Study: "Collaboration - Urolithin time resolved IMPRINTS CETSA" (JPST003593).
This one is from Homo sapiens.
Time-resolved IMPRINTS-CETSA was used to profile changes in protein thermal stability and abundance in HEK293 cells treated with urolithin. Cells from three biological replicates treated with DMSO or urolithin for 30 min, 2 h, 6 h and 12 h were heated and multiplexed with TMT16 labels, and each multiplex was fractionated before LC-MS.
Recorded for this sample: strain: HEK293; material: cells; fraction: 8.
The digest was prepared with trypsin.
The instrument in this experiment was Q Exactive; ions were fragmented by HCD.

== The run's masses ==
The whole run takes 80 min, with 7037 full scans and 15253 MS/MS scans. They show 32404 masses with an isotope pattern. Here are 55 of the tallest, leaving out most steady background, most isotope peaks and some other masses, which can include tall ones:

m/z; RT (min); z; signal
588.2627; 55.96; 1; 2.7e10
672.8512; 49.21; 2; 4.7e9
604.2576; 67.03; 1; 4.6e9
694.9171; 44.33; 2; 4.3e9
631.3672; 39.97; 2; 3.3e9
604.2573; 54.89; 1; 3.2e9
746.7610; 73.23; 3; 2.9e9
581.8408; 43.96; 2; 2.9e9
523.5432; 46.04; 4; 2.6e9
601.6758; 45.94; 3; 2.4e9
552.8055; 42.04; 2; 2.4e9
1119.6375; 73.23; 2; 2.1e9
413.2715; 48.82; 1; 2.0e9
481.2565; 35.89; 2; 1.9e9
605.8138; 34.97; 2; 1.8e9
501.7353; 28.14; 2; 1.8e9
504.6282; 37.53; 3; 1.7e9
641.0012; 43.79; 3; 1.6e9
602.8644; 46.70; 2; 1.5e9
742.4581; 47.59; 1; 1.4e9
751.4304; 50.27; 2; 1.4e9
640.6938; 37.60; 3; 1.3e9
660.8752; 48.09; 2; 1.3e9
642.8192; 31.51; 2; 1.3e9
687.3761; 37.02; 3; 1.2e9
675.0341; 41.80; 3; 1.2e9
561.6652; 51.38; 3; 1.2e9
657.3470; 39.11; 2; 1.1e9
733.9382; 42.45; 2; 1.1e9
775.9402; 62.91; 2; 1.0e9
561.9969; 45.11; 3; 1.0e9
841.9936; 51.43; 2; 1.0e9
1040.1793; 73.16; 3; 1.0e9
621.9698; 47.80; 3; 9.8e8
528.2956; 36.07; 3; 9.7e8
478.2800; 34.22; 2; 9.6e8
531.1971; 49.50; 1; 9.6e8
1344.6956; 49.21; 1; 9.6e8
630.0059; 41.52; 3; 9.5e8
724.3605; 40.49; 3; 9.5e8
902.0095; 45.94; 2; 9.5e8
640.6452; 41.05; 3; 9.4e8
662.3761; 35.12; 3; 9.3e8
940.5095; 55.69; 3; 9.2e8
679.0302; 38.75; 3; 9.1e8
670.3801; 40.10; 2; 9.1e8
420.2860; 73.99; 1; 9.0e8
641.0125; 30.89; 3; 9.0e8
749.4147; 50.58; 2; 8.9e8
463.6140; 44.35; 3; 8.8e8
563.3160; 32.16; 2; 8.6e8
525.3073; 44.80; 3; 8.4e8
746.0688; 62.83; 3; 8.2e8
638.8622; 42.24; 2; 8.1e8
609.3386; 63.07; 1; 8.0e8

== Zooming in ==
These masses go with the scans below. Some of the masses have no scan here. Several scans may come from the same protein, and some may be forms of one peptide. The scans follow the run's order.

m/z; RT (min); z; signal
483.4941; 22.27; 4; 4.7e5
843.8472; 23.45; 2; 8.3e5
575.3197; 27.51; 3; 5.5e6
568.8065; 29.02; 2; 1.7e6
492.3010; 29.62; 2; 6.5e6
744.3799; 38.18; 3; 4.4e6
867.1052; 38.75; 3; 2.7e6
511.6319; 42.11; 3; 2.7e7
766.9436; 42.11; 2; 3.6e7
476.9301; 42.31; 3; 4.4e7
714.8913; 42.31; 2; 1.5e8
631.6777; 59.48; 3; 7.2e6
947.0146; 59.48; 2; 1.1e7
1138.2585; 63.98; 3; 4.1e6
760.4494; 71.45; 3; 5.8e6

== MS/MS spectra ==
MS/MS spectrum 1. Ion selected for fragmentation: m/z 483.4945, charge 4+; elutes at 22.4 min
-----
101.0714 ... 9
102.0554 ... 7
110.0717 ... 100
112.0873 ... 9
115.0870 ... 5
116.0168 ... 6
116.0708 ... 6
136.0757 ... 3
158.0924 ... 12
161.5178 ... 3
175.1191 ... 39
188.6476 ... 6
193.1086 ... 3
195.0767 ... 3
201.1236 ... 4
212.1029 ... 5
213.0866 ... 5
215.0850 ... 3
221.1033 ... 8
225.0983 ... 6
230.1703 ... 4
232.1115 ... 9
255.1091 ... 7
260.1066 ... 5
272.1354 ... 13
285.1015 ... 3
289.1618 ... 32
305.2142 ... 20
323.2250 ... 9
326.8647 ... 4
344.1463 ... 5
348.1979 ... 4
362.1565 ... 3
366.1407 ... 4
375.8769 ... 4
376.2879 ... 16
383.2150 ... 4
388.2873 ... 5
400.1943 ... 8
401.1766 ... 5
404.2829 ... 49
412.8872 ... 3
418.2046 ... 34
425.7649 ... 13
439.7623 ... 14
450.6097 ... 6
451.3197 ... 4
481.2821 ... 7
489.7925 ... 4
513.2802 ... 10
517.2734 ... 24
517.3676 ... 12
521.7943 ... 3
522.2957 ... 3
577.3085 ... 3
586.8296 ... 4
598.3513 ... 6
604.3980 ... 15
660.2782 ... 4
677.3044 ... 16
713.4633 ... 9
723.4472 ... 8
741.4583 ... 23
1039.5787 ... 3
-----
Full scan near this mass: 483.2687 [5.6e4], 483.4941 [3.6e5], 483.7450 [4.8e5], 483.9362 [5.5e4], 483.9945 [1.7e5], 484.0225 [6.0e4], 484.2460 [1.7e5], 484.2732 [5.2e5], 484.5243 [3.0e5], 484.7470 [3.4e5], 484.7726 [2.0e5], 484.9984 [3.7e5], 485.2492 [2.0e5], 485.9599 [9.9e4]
Best candidate: [TMTpro]-VISHHM[Oxidation]QTC[Carbamidomethyl]VENR 0.99
Protein: tRNA (32-2'-O)-methyltransferase regulator THADA (THADA, Q6YHU6)
What each peak is: y1 = 175.1191 | y2 = 289.1618 | y3 = 418.2046 | y4 = 517.2734 | y5 = 677.3044 | b1 = 404.2829 | b2 = 517.3676 | b3 = 604.3980 | b4 = 741.4583 | b5^2 = 439.7623 | b6^2 = 513.2802 | b7^2 = 577.3085 | y1-17 = 158.0924 | y2-17 = 272.1354 | y3-18 = 400.1943 | y3-17 = 401.1766 | y5-17 = 660.2782 | b4-18 = 723.4472 | a1 = 376.2879 | a4 = 713.4633 | IS internal = 201.1236 | SH internal = 225.0983 | C[Carbamidomethyl]V-28 internal = 232.1115 | C[Carbamidomethyl]V internal = 260.1066 | HM[Oxidation] internal = 285.1015 | SHH-18 internal = 344.1463 | SHH internal = 362.1565 | immonium Q = 101.0714 | immonium E = 102.0554 | immonium H = 110.0717 | immonium R-17 = 112.0873 | cleaved tag = 305.2142

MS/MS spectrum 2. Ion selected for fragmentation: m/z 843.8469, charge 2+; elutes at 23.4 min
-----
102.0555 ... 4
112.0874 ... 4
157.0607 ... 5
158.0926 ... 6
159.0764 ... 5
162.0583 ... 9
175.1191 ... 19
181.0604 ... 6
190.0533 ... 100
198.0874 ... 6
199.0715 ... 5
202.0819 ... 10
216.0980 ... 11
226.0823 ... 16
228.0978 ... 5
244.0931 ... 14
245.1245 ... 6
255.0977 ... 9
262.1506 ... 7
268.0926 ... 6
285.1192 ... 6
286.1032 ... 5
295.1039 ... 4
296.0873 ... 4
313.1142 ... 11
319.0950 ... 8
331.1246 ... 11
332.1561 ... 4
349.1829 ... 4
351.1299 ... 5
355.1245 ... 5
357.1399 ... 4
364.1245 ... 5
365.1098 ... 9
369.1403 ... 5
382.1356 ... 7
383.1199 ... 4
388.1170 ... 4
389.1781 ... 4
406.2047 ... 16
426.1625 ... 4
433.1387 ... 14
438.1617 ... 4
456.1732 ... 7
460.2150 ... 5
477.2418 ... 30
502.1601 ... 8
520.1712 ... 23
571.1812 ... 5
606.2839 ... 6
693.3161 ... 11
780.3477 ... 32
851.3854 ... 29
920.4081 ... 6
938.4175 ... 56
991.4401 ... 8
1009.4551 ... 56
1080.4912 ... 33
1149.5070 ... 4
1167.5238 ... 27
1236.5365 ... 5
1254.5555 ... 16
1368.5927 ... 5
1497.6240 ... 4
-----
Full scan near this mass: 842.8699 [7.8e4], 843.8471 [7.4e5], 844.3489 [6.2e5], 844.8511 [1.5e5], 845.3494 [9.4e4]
Best candidate: [Acetyl]-M[Oxidation]ENSSAASASSEAGSSR 0.99
Protein: CBP80/20-dependent translation initiation factor (CTIF, O43310)
What each peak is: y1 = 175.1191 | y2 = 262.1506 | y3 = 349.1829 | y4 = 406.2047 | y5 = 477.2418 | y6 = 606.2839 | y7 = 693.3161 | y8 = 780.3477 | y9 = 851.3854 | y10 = 938.4175 | y11 = 1009.4551 | y12 = 1080.4912 | y13 = 1167.5238 | y14 = 1254.5555 | y15 = 1368.5927 | b1 = 190.0533 | b2 = 319.0950 | b3 = 433.1387 | b4 = 520.1712 | y1-17 = 158.0926 | y2-17 = 245.1245 | y3-17 = 332.1561 | y4-17 = 389.1781 | y5-17 = 460.2150 | y10-18 = 920.4081 | y11-18 = 991.4401 | y13-18 = 1149.5070 | y14-18 = 1236.5365 | b2-64 = 255.0977 | b3-64 = 369.1403 | b4-64 = 456.1732 | b4-18 = 502.1601 | a1 = 162.0583 | SA internal = 159.0764 | AGS-18 internal = 198.0874 | NS internal = 202.0819 | AGS internal = 216.0980 | EN-18 internal = 226.0823 | EN internal = 244.0931 | ENS-18 internal = 313.1142 | ENS internal = 331.1246 | immonium E = 102.0555 | immonium R-17 = 112.0874

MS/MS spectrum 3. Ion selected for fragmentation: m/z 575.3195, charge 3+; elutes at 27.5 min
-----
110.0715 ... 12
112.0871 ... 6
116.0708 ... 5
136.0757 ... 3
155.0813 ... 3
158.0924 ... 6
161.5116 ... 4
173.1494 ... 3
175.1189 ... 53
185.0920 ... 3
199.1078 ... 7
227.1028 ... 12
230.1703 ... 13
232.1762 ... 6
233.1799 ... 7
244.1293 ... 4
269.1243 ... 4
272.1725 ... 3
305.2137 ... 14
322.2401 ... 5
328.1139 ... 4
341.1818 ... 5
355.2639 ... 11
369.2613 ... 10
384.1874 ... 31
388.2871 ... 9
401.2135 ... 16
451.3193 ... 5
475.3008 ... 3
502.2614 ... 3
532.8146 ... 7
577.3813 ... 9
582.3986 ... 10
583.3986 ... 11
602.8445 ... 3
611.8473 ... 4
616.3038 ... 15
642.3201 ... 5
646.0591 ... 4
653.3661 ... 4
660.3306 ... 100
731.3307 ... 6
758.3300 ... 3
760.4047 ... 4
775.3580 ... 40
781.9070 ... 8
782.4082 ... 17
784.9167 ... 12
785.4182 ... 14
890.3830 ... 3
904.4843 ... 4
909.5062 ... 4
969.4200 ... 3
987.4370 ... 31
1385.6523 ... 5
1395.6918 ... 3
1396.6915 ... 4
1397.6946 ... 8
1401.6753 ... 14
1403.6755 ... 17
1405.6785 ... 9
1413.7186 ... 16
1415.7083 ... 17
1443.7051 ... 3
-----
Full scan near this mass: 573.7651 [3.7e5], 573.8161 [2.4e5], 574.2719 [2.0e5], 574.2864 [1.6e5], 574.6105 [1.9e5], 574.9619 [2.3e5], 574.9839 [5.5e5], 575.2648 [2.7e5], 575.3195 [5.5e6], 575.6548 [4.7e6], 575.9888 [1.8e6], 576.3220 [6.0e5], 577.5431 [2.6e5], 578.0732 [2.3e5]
Best candidate: [TMTpro]-K[TMTpro]PDDGTTPER 0.99
Protein: Far upstream element-binding protein 1 (FUBP1, Q96AE4)
What each peak is: y1 = 175.1189 | y3 = 401.2135 | y4 = 502.2614 | y6 = 660.3306 | y7 = 775.3580 | y8 = 890.3830 | y9 = 987.4370 | b1^2 = 369.2613 | b3^2 = 475.3008 | b4^2 = 532.8146 | b6^2 = 611.8473 | y1-17 = 158.0924 | y3-17 = 384.1874 | y6-18 = 642.3201 | y7-17 = 758.3300 | y9-18 = 969.4200 | b6-18^2 = 602.8445 | b7-18^2 = 653.3661 | TP internal = 199.1078 | PE internal = 227.1028 | PDD internal = 328.1139 | immonium R-17 = 112.0871 | cleaved tag = 305.2137

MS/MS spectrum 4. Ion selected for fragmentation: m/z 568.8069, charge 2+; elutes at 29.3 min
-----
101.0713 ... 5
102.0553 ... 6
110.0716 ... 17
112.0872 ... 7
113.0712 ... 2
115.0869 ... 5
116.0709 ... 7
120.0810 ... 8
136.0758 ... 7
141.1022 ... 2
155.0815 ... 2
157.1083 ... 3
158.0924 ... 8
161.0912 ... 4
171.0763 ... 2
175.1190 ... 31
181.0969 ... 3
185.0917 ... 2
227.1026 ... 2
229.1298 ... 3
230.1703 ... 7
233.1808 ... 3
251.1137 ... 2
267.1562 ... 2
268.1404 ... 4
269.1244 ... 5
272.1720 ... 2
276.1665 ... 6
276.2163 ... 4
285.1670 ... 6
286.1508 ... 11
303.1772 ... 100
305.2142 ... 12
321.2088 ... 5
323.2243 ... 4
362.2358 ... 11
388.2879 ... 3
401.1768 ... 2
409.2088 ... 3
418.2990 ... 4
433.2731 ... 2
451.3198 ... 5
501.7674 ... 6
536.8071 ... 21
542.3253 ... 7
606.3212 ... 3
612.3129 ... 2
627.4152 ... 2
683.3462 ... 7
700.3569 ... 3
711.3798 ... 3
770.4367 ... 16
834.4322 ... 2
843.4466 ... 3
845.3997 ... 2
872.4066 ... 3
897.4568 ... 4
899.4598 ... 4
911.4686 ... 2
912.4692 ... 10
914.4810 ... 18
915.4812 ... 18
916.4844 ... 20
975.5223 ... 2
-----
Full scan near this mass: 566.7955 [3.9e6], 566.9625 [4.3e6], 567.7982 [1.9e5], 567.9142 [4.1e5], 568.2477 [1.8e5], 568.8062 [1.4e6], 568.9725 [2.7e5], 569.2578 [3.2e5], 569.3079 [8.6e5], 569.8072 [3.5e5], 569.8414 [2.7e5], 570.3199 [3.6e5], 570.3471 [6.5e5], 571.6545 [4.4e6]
Best candidate: [TMTpro]-GPM[Oxidation]LDQR 0.60; [TMTpro]-GPM[Oxidation]IDQR 0.40
I/L variants: identical fragment masses.
Protein: Cleavage stimulation factor subunit 2 (CSTF2, P33240) (or a close relative)
What each peak is (top candidate): y1 = 175.1190 | y2 = 303.1772 | b1 = 362.2358 | b3 = 606.3212 | b5 = 834.4322 | y1-18 = 157.1083 | y1-17 = 158.0924 | y2-18 = 285.1670 | y2-17 = 286.1508 | y3-17 = 401.1768 | y6-64 = 711.3798 | b3-64 = 542.3253 | b5-64 = 770.4367 | precursor-64^2 = 536.8071 | immonium Q = 101.0713 | immonium R-17 = 112.0872 | cleaved tag = 305.2142

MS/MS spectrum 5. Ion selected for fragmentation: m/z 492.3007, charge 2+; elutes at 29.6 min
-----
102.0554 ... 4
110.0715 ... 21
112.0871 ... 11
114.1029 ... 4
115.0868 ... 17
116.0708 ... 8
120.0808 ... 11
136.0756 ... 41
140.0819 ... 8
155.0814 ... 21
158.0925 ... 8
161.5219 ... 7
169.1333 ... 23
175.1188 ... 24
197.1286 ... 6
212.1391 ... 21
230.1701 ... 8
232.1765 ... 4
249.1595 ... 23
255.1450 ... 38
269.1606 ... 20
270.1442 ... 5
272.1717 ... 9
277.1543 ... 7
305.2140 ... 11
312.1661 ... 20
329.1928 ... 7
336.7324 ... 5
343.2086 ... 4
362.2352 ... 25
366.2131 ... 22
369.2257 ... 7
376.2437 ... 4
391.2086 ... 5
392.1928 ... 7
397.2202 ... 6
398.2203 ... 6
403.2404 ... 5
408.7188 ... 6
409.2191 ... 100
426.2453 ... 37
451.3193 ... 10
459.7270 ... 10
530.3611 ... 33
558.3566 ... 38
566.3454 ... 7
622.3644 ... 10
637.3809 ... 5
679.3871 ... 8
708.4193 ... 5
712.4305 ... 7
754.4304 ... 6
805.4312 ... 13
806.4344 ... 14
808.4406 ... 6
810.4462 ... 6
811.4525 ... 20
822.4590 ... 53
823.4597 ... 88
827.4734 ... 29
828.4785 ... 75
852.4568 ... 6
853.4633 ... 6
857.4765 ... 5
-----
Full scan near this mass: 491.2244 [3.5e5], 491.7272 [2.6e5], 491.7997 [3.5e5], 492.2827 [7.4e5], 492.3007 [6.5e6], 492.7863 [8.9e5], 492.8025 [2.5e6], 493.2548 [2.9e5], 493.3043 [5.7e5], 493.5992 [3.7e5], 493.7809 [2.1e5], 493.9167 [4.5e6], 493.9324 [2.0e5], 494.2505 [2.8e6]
Best candidate: [TMTpro]-GPVPGPR 0.95
Protein: Cleavage stimulation factor subunit 2 (CSTF2, P33240)
What each peak is: y1 = 175.1188 | y2 = 272.1717 | y3 = 329.1928 | y4 = 426.2453 | y6 = 622.3644 | b1 = 362.2352 | b3 = 558.3566 | b5 = 712.4305 | y1-17 = 158.0925 | y2-17 = 255.1450 | y3-17 = 312.1661 | y4-17 = 409.2191 | a3 = 530.3611 | immonium R-17 = 112.0871 | cleaved tag = 305.2140

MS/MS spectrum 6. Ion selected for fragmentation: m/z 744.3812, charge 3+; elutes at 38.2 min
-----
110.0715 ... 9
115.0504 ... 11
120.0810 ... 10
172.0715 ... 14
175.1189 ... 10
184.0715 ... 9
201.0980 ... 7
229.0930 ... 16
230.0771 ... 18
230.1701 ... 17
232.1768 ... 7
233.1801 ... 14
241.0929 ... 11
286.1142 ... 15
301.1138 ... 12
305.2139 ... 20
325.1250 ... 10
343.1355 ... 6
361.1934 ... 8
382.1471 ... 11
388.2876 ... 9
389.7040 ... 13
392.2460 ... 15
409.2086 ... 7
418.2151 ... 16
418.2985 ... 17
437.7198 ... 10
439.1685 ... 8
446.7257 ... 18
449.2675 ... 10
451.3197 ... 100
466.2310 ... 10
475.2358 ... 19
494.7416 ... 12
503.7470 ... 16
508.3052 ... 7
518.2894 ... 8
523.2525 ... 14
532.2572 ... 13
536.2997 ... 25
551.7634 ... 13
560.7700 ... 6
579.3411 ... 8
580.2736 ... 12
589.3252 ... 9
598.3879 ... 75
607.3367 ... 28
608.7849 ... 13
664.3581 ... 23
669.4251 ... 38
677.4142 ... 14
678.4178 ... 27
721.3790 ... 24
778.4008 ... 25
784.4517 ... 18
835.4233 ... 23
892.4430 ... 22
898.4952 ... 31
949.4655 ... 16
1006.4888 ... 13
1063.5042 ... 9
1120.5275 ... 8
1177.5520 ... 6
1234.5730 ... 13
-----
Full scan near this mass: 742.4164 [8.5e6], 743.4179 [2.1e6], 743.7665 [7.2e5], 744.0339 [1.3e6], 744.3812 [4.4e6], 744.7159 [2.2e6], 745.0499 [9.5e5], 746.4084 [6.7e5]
Best candidate: [TMTpro]-SGSAGGGGGGGGGGGVNDAFK[TMTpro] 0.99
Protein: Far upstream element-binding protein 1 (FUBP1, Q96AE4)
What each peak is: y1 = 451.3197 | y2 = 598.3879 | y3 = 669.4251 | y4 = 784.4517 | y5 = 898.4952 | b1 = 392.2460 | b2 = 449.2675 | b3 = 536.2997 | b4 = 607.3367 | b5 = 664.3581 | b6 = 721.3790 | b7 = 778.4008 | b8 = 835.4233 | b9 = 892.4430 | b10 = 949.4655 | b11 = 1006.4888 | b12 = 1063.5042 | b13 = 1120.5275 | b14 = 1177.5520 | b15 = 1234.5730 | b3-18 = 518.2894 | b4-18 = 589.3252 | a3 = 508.3052 | a4 = 579.3411 | GG internal = 115.0504 | GGG internal = 172.0715 | GGGG internal = 229.0930 | ND internal = 230.0771 | NDA internal = 301.1138 | immonium F = 120.0810 | cleaved tag = 305.2139

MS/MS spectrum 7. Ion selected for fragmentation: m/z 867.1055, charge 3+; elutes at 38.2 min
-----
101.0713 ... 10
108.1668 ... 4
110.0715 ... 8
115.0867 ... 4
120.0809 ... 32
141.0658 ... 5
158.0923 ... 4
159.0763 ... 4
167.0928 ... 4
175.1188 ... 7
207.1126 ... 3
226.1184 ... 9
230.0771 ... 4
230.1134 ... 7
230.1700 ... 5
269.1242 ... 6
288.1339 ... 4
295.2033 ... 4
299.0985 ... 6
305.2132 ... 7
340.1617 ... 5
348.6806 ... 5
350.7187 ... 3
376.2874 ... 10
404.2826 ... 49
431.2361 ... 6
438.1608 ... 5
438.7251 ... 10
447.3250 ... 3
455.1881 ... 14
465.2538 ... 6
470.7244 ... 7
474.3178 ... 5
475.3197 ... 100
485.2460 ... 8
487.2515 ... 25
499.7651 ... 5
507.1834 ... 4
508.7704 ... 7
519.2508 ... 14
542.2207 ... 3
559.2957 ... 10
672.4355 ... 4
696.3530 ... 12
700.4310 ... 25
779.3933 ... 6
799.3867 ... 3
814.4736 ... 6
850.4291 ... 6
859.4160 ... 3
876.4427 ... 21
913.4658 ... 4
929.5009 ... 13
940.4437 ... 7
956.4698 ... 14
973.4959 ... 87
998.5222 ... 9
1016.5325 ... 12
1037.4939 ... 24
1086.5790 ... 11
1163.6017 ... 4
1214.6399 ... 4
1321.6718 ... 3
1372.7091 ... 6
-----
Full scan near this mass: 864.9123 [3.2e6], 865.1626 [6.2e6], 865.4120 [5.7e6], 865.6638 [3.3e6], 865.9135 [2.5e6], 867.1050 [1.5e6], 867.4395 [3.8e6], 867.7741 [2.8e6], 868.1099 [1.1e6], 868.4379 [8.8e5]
Best candidate: [TMTpro]-VAPQNDSFGTQLPPM[Oxidation]HQQQR 0.99
Protein: a variant or close relative of Far upstream element-binding protein 1 (FUBP1, Q96AE4)
What each peak is: y1 = 175.1188 | y3 = 431.2361 | y4 = 559.2957 | y5 = 696.3530 | y5^2 = 348.6806 | y7 = 940.4437 | y7^2 = 470.7244 | y8 = 1037.4939 | y8^2 = 519.2508 | b1 = 404.2826 | b2 = 475.3197 | b4 = 700.4310 | b5 = 814.4736 | b6 = 929.5009 | b7 = 1016.5325 | b8 = 1163.6017 | b10 = 1321.6718 | y1-17 = 158.0923 | y6-64 = 779.3933 | y7-64 = 876.4427 | y7-64^2 = 438.7251 | y8-64 = 973.4959 | y8-64^2 = 487.2515 | y9-64 = 1086.5790 | y10-64 = 1214.6399 | y12-64 = 1372.7091 | b7-18 = 998.5222 | a1 = 376.2874 | a2 = 447.3250 | a4 = 672.4355 | GT-18 internal = 141.0658 | GT internal = 159.0763 | PQ internal = 226.1184 | ND internal = 230.0771 | TQ internal = 230.1134 | PQN internal = 340.1617 | PQND internal = 455.1881 | PQNDS internal = 542.2207 | immonium Q = 101.0713 | immonium H = 110.0715 | immonium F = 120.0809 | cleaved tag = 305.2132

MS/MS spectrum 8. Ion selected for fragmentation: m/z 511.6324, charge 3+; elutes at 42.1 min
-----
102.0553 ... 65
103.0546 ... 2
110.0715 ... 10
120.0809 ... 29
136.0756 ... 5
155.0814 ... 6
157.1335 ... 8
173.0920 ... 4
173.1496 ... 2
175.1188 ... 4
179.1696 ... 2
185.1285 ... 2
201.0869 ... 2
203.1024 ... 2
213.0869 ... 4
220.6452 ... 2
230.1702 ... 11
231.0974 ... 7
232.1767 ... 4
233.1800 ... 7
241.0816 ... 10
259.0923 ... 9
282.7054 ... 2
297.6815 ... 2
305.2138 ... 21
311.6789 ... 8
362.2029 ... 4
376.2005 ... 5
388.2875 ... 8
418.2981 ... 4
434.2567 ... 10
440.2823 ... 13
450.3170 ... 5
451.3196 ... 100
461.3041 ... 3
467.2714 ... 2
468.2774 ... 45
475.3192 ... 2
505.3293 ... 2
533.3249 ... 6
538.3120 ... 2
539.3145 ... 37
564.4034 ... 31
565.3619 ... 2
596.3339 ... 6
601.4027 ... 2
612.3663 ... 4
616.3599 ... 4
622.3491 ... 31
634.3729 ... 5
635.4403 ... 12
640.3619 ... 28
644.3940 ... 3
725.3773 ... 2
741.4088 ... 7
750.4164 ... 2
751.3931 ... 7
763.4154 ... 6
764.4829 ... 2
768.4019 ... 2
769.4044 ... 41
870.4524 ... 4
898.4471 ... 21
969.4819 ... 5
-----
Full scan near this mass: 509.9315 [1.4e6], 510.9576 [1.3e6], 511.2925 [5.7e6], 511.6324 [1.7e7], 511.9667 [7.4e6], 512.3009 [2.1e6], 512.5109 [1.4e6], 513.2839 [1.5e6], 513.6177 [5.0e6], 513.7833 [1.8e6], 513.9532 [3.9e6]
Best candidate: [TMTpro]-YATEEALK[TMTpro] 0.99
Protein: Ubiquitin-conjugating enzyme E2 H (UBE2H, P62256)
What each peak is: y1 = 451.3196 | y2 = 564.4034 | y2^2 = 282.7054 | y3 = 635.4403 | y4 = 764.4829 | b1 = 468.2774 | b2 = 539.3145 | b3 = 640.3619 | b4 = 769.4044 | b5 = 898.4471 | b6 = 969.4819 | b3-18 = 622.3491 | b4-18 = 751.3931 | a1 = 440.2823 | a3 = 612.3663 | a4 = 741.4088 | a5 = 870.4524 | AT-18 internal = 155.0814 | AL-28 internal = 157.1335 | AT internal = 173.0920 | AL internal = 185.1285 | EA internal = 201.0869 | TE-28 internal = 203.1024 | TE-18 internal = 213.0869 | TE internal = 231.0974 | EE-18 internal = 241.0816 | EE internal = 259.0923 | immonium E = 102.0553 | immonium Y = 136.0756 | cleaved tag = 305.2138

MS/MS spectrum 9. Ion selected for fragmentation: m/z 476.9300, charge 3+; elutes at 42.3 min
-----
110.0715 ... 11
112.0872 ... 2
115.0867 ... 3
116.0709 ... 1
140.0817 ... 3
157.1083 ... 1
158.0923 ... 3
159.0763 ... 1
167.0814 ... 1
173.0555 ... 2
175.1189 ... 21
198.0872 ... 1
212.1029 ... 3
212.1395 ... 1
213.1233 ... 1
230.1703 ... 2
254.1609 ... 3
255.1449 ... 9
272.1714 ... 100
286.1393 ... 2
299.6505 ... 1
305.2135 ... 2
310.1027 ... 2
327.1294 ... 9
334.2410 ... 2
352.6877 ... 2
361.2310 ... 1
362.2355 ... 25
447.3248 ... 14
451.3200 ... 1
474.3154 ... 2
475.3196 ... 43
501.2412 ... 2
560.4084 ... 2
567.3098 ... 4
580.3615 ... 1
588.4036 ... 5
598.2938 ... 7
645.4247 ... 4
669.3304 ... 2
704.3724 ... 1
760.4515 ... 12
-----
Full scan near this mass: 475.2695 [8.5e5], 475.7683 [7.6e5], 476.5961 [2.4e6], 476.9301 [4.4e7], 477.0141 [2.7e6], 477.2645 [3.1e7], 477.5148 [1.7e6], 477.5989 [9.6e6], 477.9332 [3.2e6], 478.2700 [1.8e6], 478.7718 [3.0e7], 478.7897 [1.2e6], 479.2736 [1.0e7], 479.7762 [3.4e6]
Best candidate: [TMTpro]-GLLGDAPNDPR 0.99
Protein: Cleavage stimulation factor subunit 2 (CSTF2, P33240) (or a close relative)
What each peak is: y1 = 175.1189 | y2 = 272.1714 | y4 = 501.2412 | y5 = 598.2938 | y5^2 = 299.6505 | y6 = 669.3304 | b1 = 362.2355 | b2 = 475.3196 | b3 = 588.4036 | b4 = 645.4247 | b5 = 760.4515 | y1-18 = 157.1083 | y1-17 = 158.0923 | y2-18 = 254.1609 | y2-17 = 255.1449 | a1 = 334.2410 | a2 = 447.3248 | a3 = 560.4084 | GD internal = 173.0555 | PN internal = 212.1029 | LGD internal = 286.1393 | PND internal = 327.1294 | immonium R-17 = 112.0872 | cleaved tag = 305.2135

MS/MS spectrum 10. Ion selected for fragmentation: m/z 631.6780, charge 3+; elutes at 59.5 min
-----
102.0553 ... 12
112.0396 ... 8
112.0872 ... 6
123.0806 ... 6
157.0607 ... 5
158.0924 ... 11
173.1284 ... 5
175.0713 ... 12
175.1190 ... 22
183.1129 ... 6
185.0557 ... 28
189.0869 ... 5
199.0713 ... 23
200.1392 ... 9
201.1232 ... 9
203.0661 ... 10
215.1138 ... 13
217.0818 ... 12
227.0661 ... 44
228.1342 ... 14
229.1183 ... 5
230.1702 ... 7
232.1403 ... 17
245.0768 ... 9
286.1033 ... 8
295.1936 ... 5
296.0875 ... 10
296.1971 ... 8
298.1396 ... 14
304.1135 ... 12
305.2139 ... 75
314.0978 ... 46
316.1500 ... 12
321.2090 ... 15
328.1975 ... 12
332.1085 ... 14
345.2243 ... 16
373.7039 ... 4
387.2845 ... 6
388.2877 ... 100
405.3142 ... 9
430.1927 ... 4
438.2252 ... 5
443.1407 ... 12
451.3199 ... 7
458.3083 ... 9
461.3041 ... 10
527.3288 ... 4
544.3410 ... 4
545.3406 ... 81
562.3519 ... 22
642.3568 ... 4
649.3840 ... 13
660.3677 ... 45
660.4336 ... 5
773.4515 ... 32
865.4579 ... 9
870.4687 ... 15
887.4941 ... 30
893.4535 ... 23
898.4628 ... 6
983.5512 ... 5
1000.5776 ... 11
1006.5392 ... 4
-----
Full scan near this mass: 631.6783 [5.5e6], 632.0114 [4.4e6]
Best candidate: [Acetyl]-SDSEK[TMTpro]LNLDSIIGR 0.99
Protein: Serine/threonine-protein phosphatase PP1-alpha catalytic subunit (PPP1CA, P62136)
What each peak is: y1 = 175.1190 | y2 = 232.1403 | y3 = 345.2243 | y4 = 458.3083 | y5 = 545.3406 | y6 = 660.3677 | y7 = 773.4515 | y8 = 887.4941 | y9 = 1000.5776 | b2 = 245.0768 | b3 = 332.1085 | b5 = 893.4535 | b6 = 1006.5392 | y1-17 = 158.0924 | y2-17 = 215.1138 | y3-17 = 328.1975 | y5-18 = 527.3288 | y6-18 = 642.3568 | y8-17 = 870.4687 | y9-17 = 983.5512 | b2-18 = 227.0661 | b3-18 = 314.0978 | b4-18 = 443.1407 | b5-18^2 = 438.2252 | a1 = 102.0553 | a2 = 217.0818 | a3 = 304.1135 | a5 = 865.4579 | SI-28 internal = 173.1284 | DS-28 internal = 175.0713 | SI-18 internal = 183.1129 | DS-18 internal = 185.0557 | LN-28 internal = 200.1392 | SI internal = 201.1232 | DS internal = 203.0661 | LN internal = 228.1342 | LD internal = 229.1183 | LDS-18 internal = 298.1396 | LDS internal = 316.1500 | NLDS internal = 430.1927 | EK[TMTpro]-18 internal = 544.3410 | EK[TMTpro] internal = 562.3519 | SEK[TMTpro] internal = 649.3840 | K[TMTpro]LN internal = 660.4336 | immonium R-17 = 112.0872 | cleaved tag = 305.2139

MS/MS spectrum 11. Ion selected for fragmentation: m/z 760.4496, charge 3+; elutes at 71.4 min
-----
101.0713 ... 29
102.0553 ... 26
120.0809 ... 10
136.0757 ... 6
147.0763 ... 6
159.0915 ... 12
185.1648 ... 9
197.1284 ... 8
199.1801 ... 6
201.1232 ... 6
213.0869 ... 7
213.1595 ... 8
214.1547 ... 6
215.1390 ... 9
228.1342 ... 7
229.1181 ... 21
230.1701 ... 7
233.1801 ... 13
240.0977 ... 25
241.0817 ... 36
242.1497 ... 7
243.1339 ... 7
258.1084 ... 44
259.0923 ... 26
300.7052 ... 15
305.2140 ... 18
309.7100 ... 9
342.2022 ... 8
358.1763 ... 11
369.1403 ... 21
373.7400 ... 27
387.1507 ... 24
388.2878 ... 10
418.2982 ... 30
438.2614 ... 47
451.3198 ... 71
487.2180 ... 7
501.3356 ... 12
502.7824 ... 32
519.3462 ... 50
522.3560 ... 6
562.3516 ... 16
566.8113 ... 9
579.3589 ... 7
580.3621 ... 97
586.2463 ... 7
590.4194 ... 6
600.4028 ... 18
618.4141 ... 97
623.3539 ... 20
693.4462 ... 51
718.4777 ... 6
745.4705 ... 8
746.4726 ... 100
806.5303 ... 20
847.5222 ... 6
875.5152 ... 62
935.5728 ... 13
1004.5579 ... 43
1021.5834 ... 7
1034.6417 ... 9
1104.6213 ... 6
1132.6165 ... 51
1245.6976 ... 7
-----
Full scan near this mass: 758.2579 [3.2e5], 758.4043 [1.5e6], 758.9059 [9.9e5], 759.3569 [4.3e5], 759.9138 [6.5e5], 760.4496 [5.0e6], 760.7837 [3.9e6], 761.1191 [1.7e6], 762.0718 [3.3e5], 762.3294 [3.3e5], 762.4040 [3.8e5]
Best candidate: [TMTpro]-LTVQEEQIVELIEK[TMTpro] 0.99
Protein: Kinesin-like protein KIF11 (KIF11, P52732)
What each peak is: y1 = 451.3198 | y2 = 580.3621 | y3 = 693.4462 | y4 = 806.5303 | y5 = 935.5728 | y6 = 1034.6417 | b1 = 418.2982 | b2 = 519.3462 | b3 = 618.4141 | b4 = 746.4726 | b5 = 875.5152 | b6 = 1004.5579 | b7 = 1132.6165 | b8 = 1245.6976 | y2-18 = 562.3516 | b2-18 = 501.3356 | b3-18 = 600.4028 | a3 = 590.4194 | a4 = 718.4777 | a5 = 847.5222 | a7 = 1104.6213 | IV-28 internal = 185.1648 | TV internal = 201.1232 | IV internal = 213.1595 | QI-28 internal = 214.1547 | EL-28 internal = 215.1390 | VQ internal = 228.1342 | VE internal = 229.1181 | QE-18 internal = 240.0977 | EE-18 internal = 241.0817 | QI internal = 242.1497 | EL internal = 243.1339 | QE internal = 258.1084 | EE internal = 259.0923 | IVE internal = 342.2022 | QEE-18 internal = 369.1403 | QEE internal = 387.1507 | immonium Q = 101.0713 | immonium E = 102.0553 | cleaved tag = 305.2140

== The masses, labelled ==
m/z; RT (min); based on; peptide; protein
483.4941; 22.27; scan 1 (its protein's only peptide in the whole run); [TMTpro]-VISHHM[Oxidation]QTC[Carbamidomethyl]VENR; THADA (rests on one peptide)
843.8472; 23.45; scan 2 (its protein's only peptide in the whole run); [Acetyl]-M[Oxidation]ENSSAASASSEAGSSR; CTIF (rests on one peptide)
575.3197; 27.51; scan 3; [TMTpro]-K[TMTpro]PDDGTTPER; FUBP1
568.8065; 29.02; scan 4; [TMTpro]-GPM[Oxidation]LDQR (I or L uncertain); CSTF2 (or a close relative)
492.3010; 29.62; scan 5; [TMTpro]-GPVPGPR; CSTF2
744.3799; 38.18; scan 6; [TMTpro]-SGSAGGGGGGGGGGGVNDAFK[TMTpro]; FUBP1
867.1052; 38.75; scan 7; [TMTpro]-VAPQNDSFGTQLPPM[Oxidation]HQQQR; a variant or close relative of FUBP1
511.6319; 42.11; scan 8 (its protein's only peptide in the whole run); [TMTpro]-YATEEALK[TMTpro]; UBE2H (rests on one peptide)
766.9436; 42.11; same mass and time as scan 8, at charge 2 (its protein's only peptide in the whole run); [TMTpro]-YATEEALK[TMTpro]; UBE2H (rests on one peptide)
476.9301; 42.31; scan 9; [TMTpro]-GLLGDAPNDPR; CSTF2 (or a close relative)
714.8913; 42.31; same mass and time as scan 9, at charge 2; [TMTpro]-GLLGDAPNDPR; CSTF2 (or a close relative)
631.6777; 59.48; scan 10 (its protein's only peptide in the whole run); [Acetyl]-SDSEK[TMTpro]LNLDSIIGR; PPP1CA (rests on one peptide)
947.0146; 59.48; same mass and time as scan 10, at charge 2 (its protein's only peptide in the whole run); [Acetyl]-SDSEK[TMTpro]LNLDSIIGR; PPP1CA (rests on one peptide)
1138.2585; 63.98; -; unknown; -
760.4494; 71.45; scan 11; [TMTpro]-LTVQEEQIVELIEK[TMTpro]; KIF11

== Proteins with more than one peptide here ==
- Scans 3, 6 and 7: 3 peptides of Far upstream element-binding protein 1 (FUBP1, Q96AE4) or of its close relatives.
- Scans 4, 5 and 9: 3 peptides of Cleavage stimulation factor subunit 2 (CSTF2, P33240). These scans cover residues 320-330, 389-395 and 469-475 of its 577 residues. 2 of the peptides could also come from a close relative.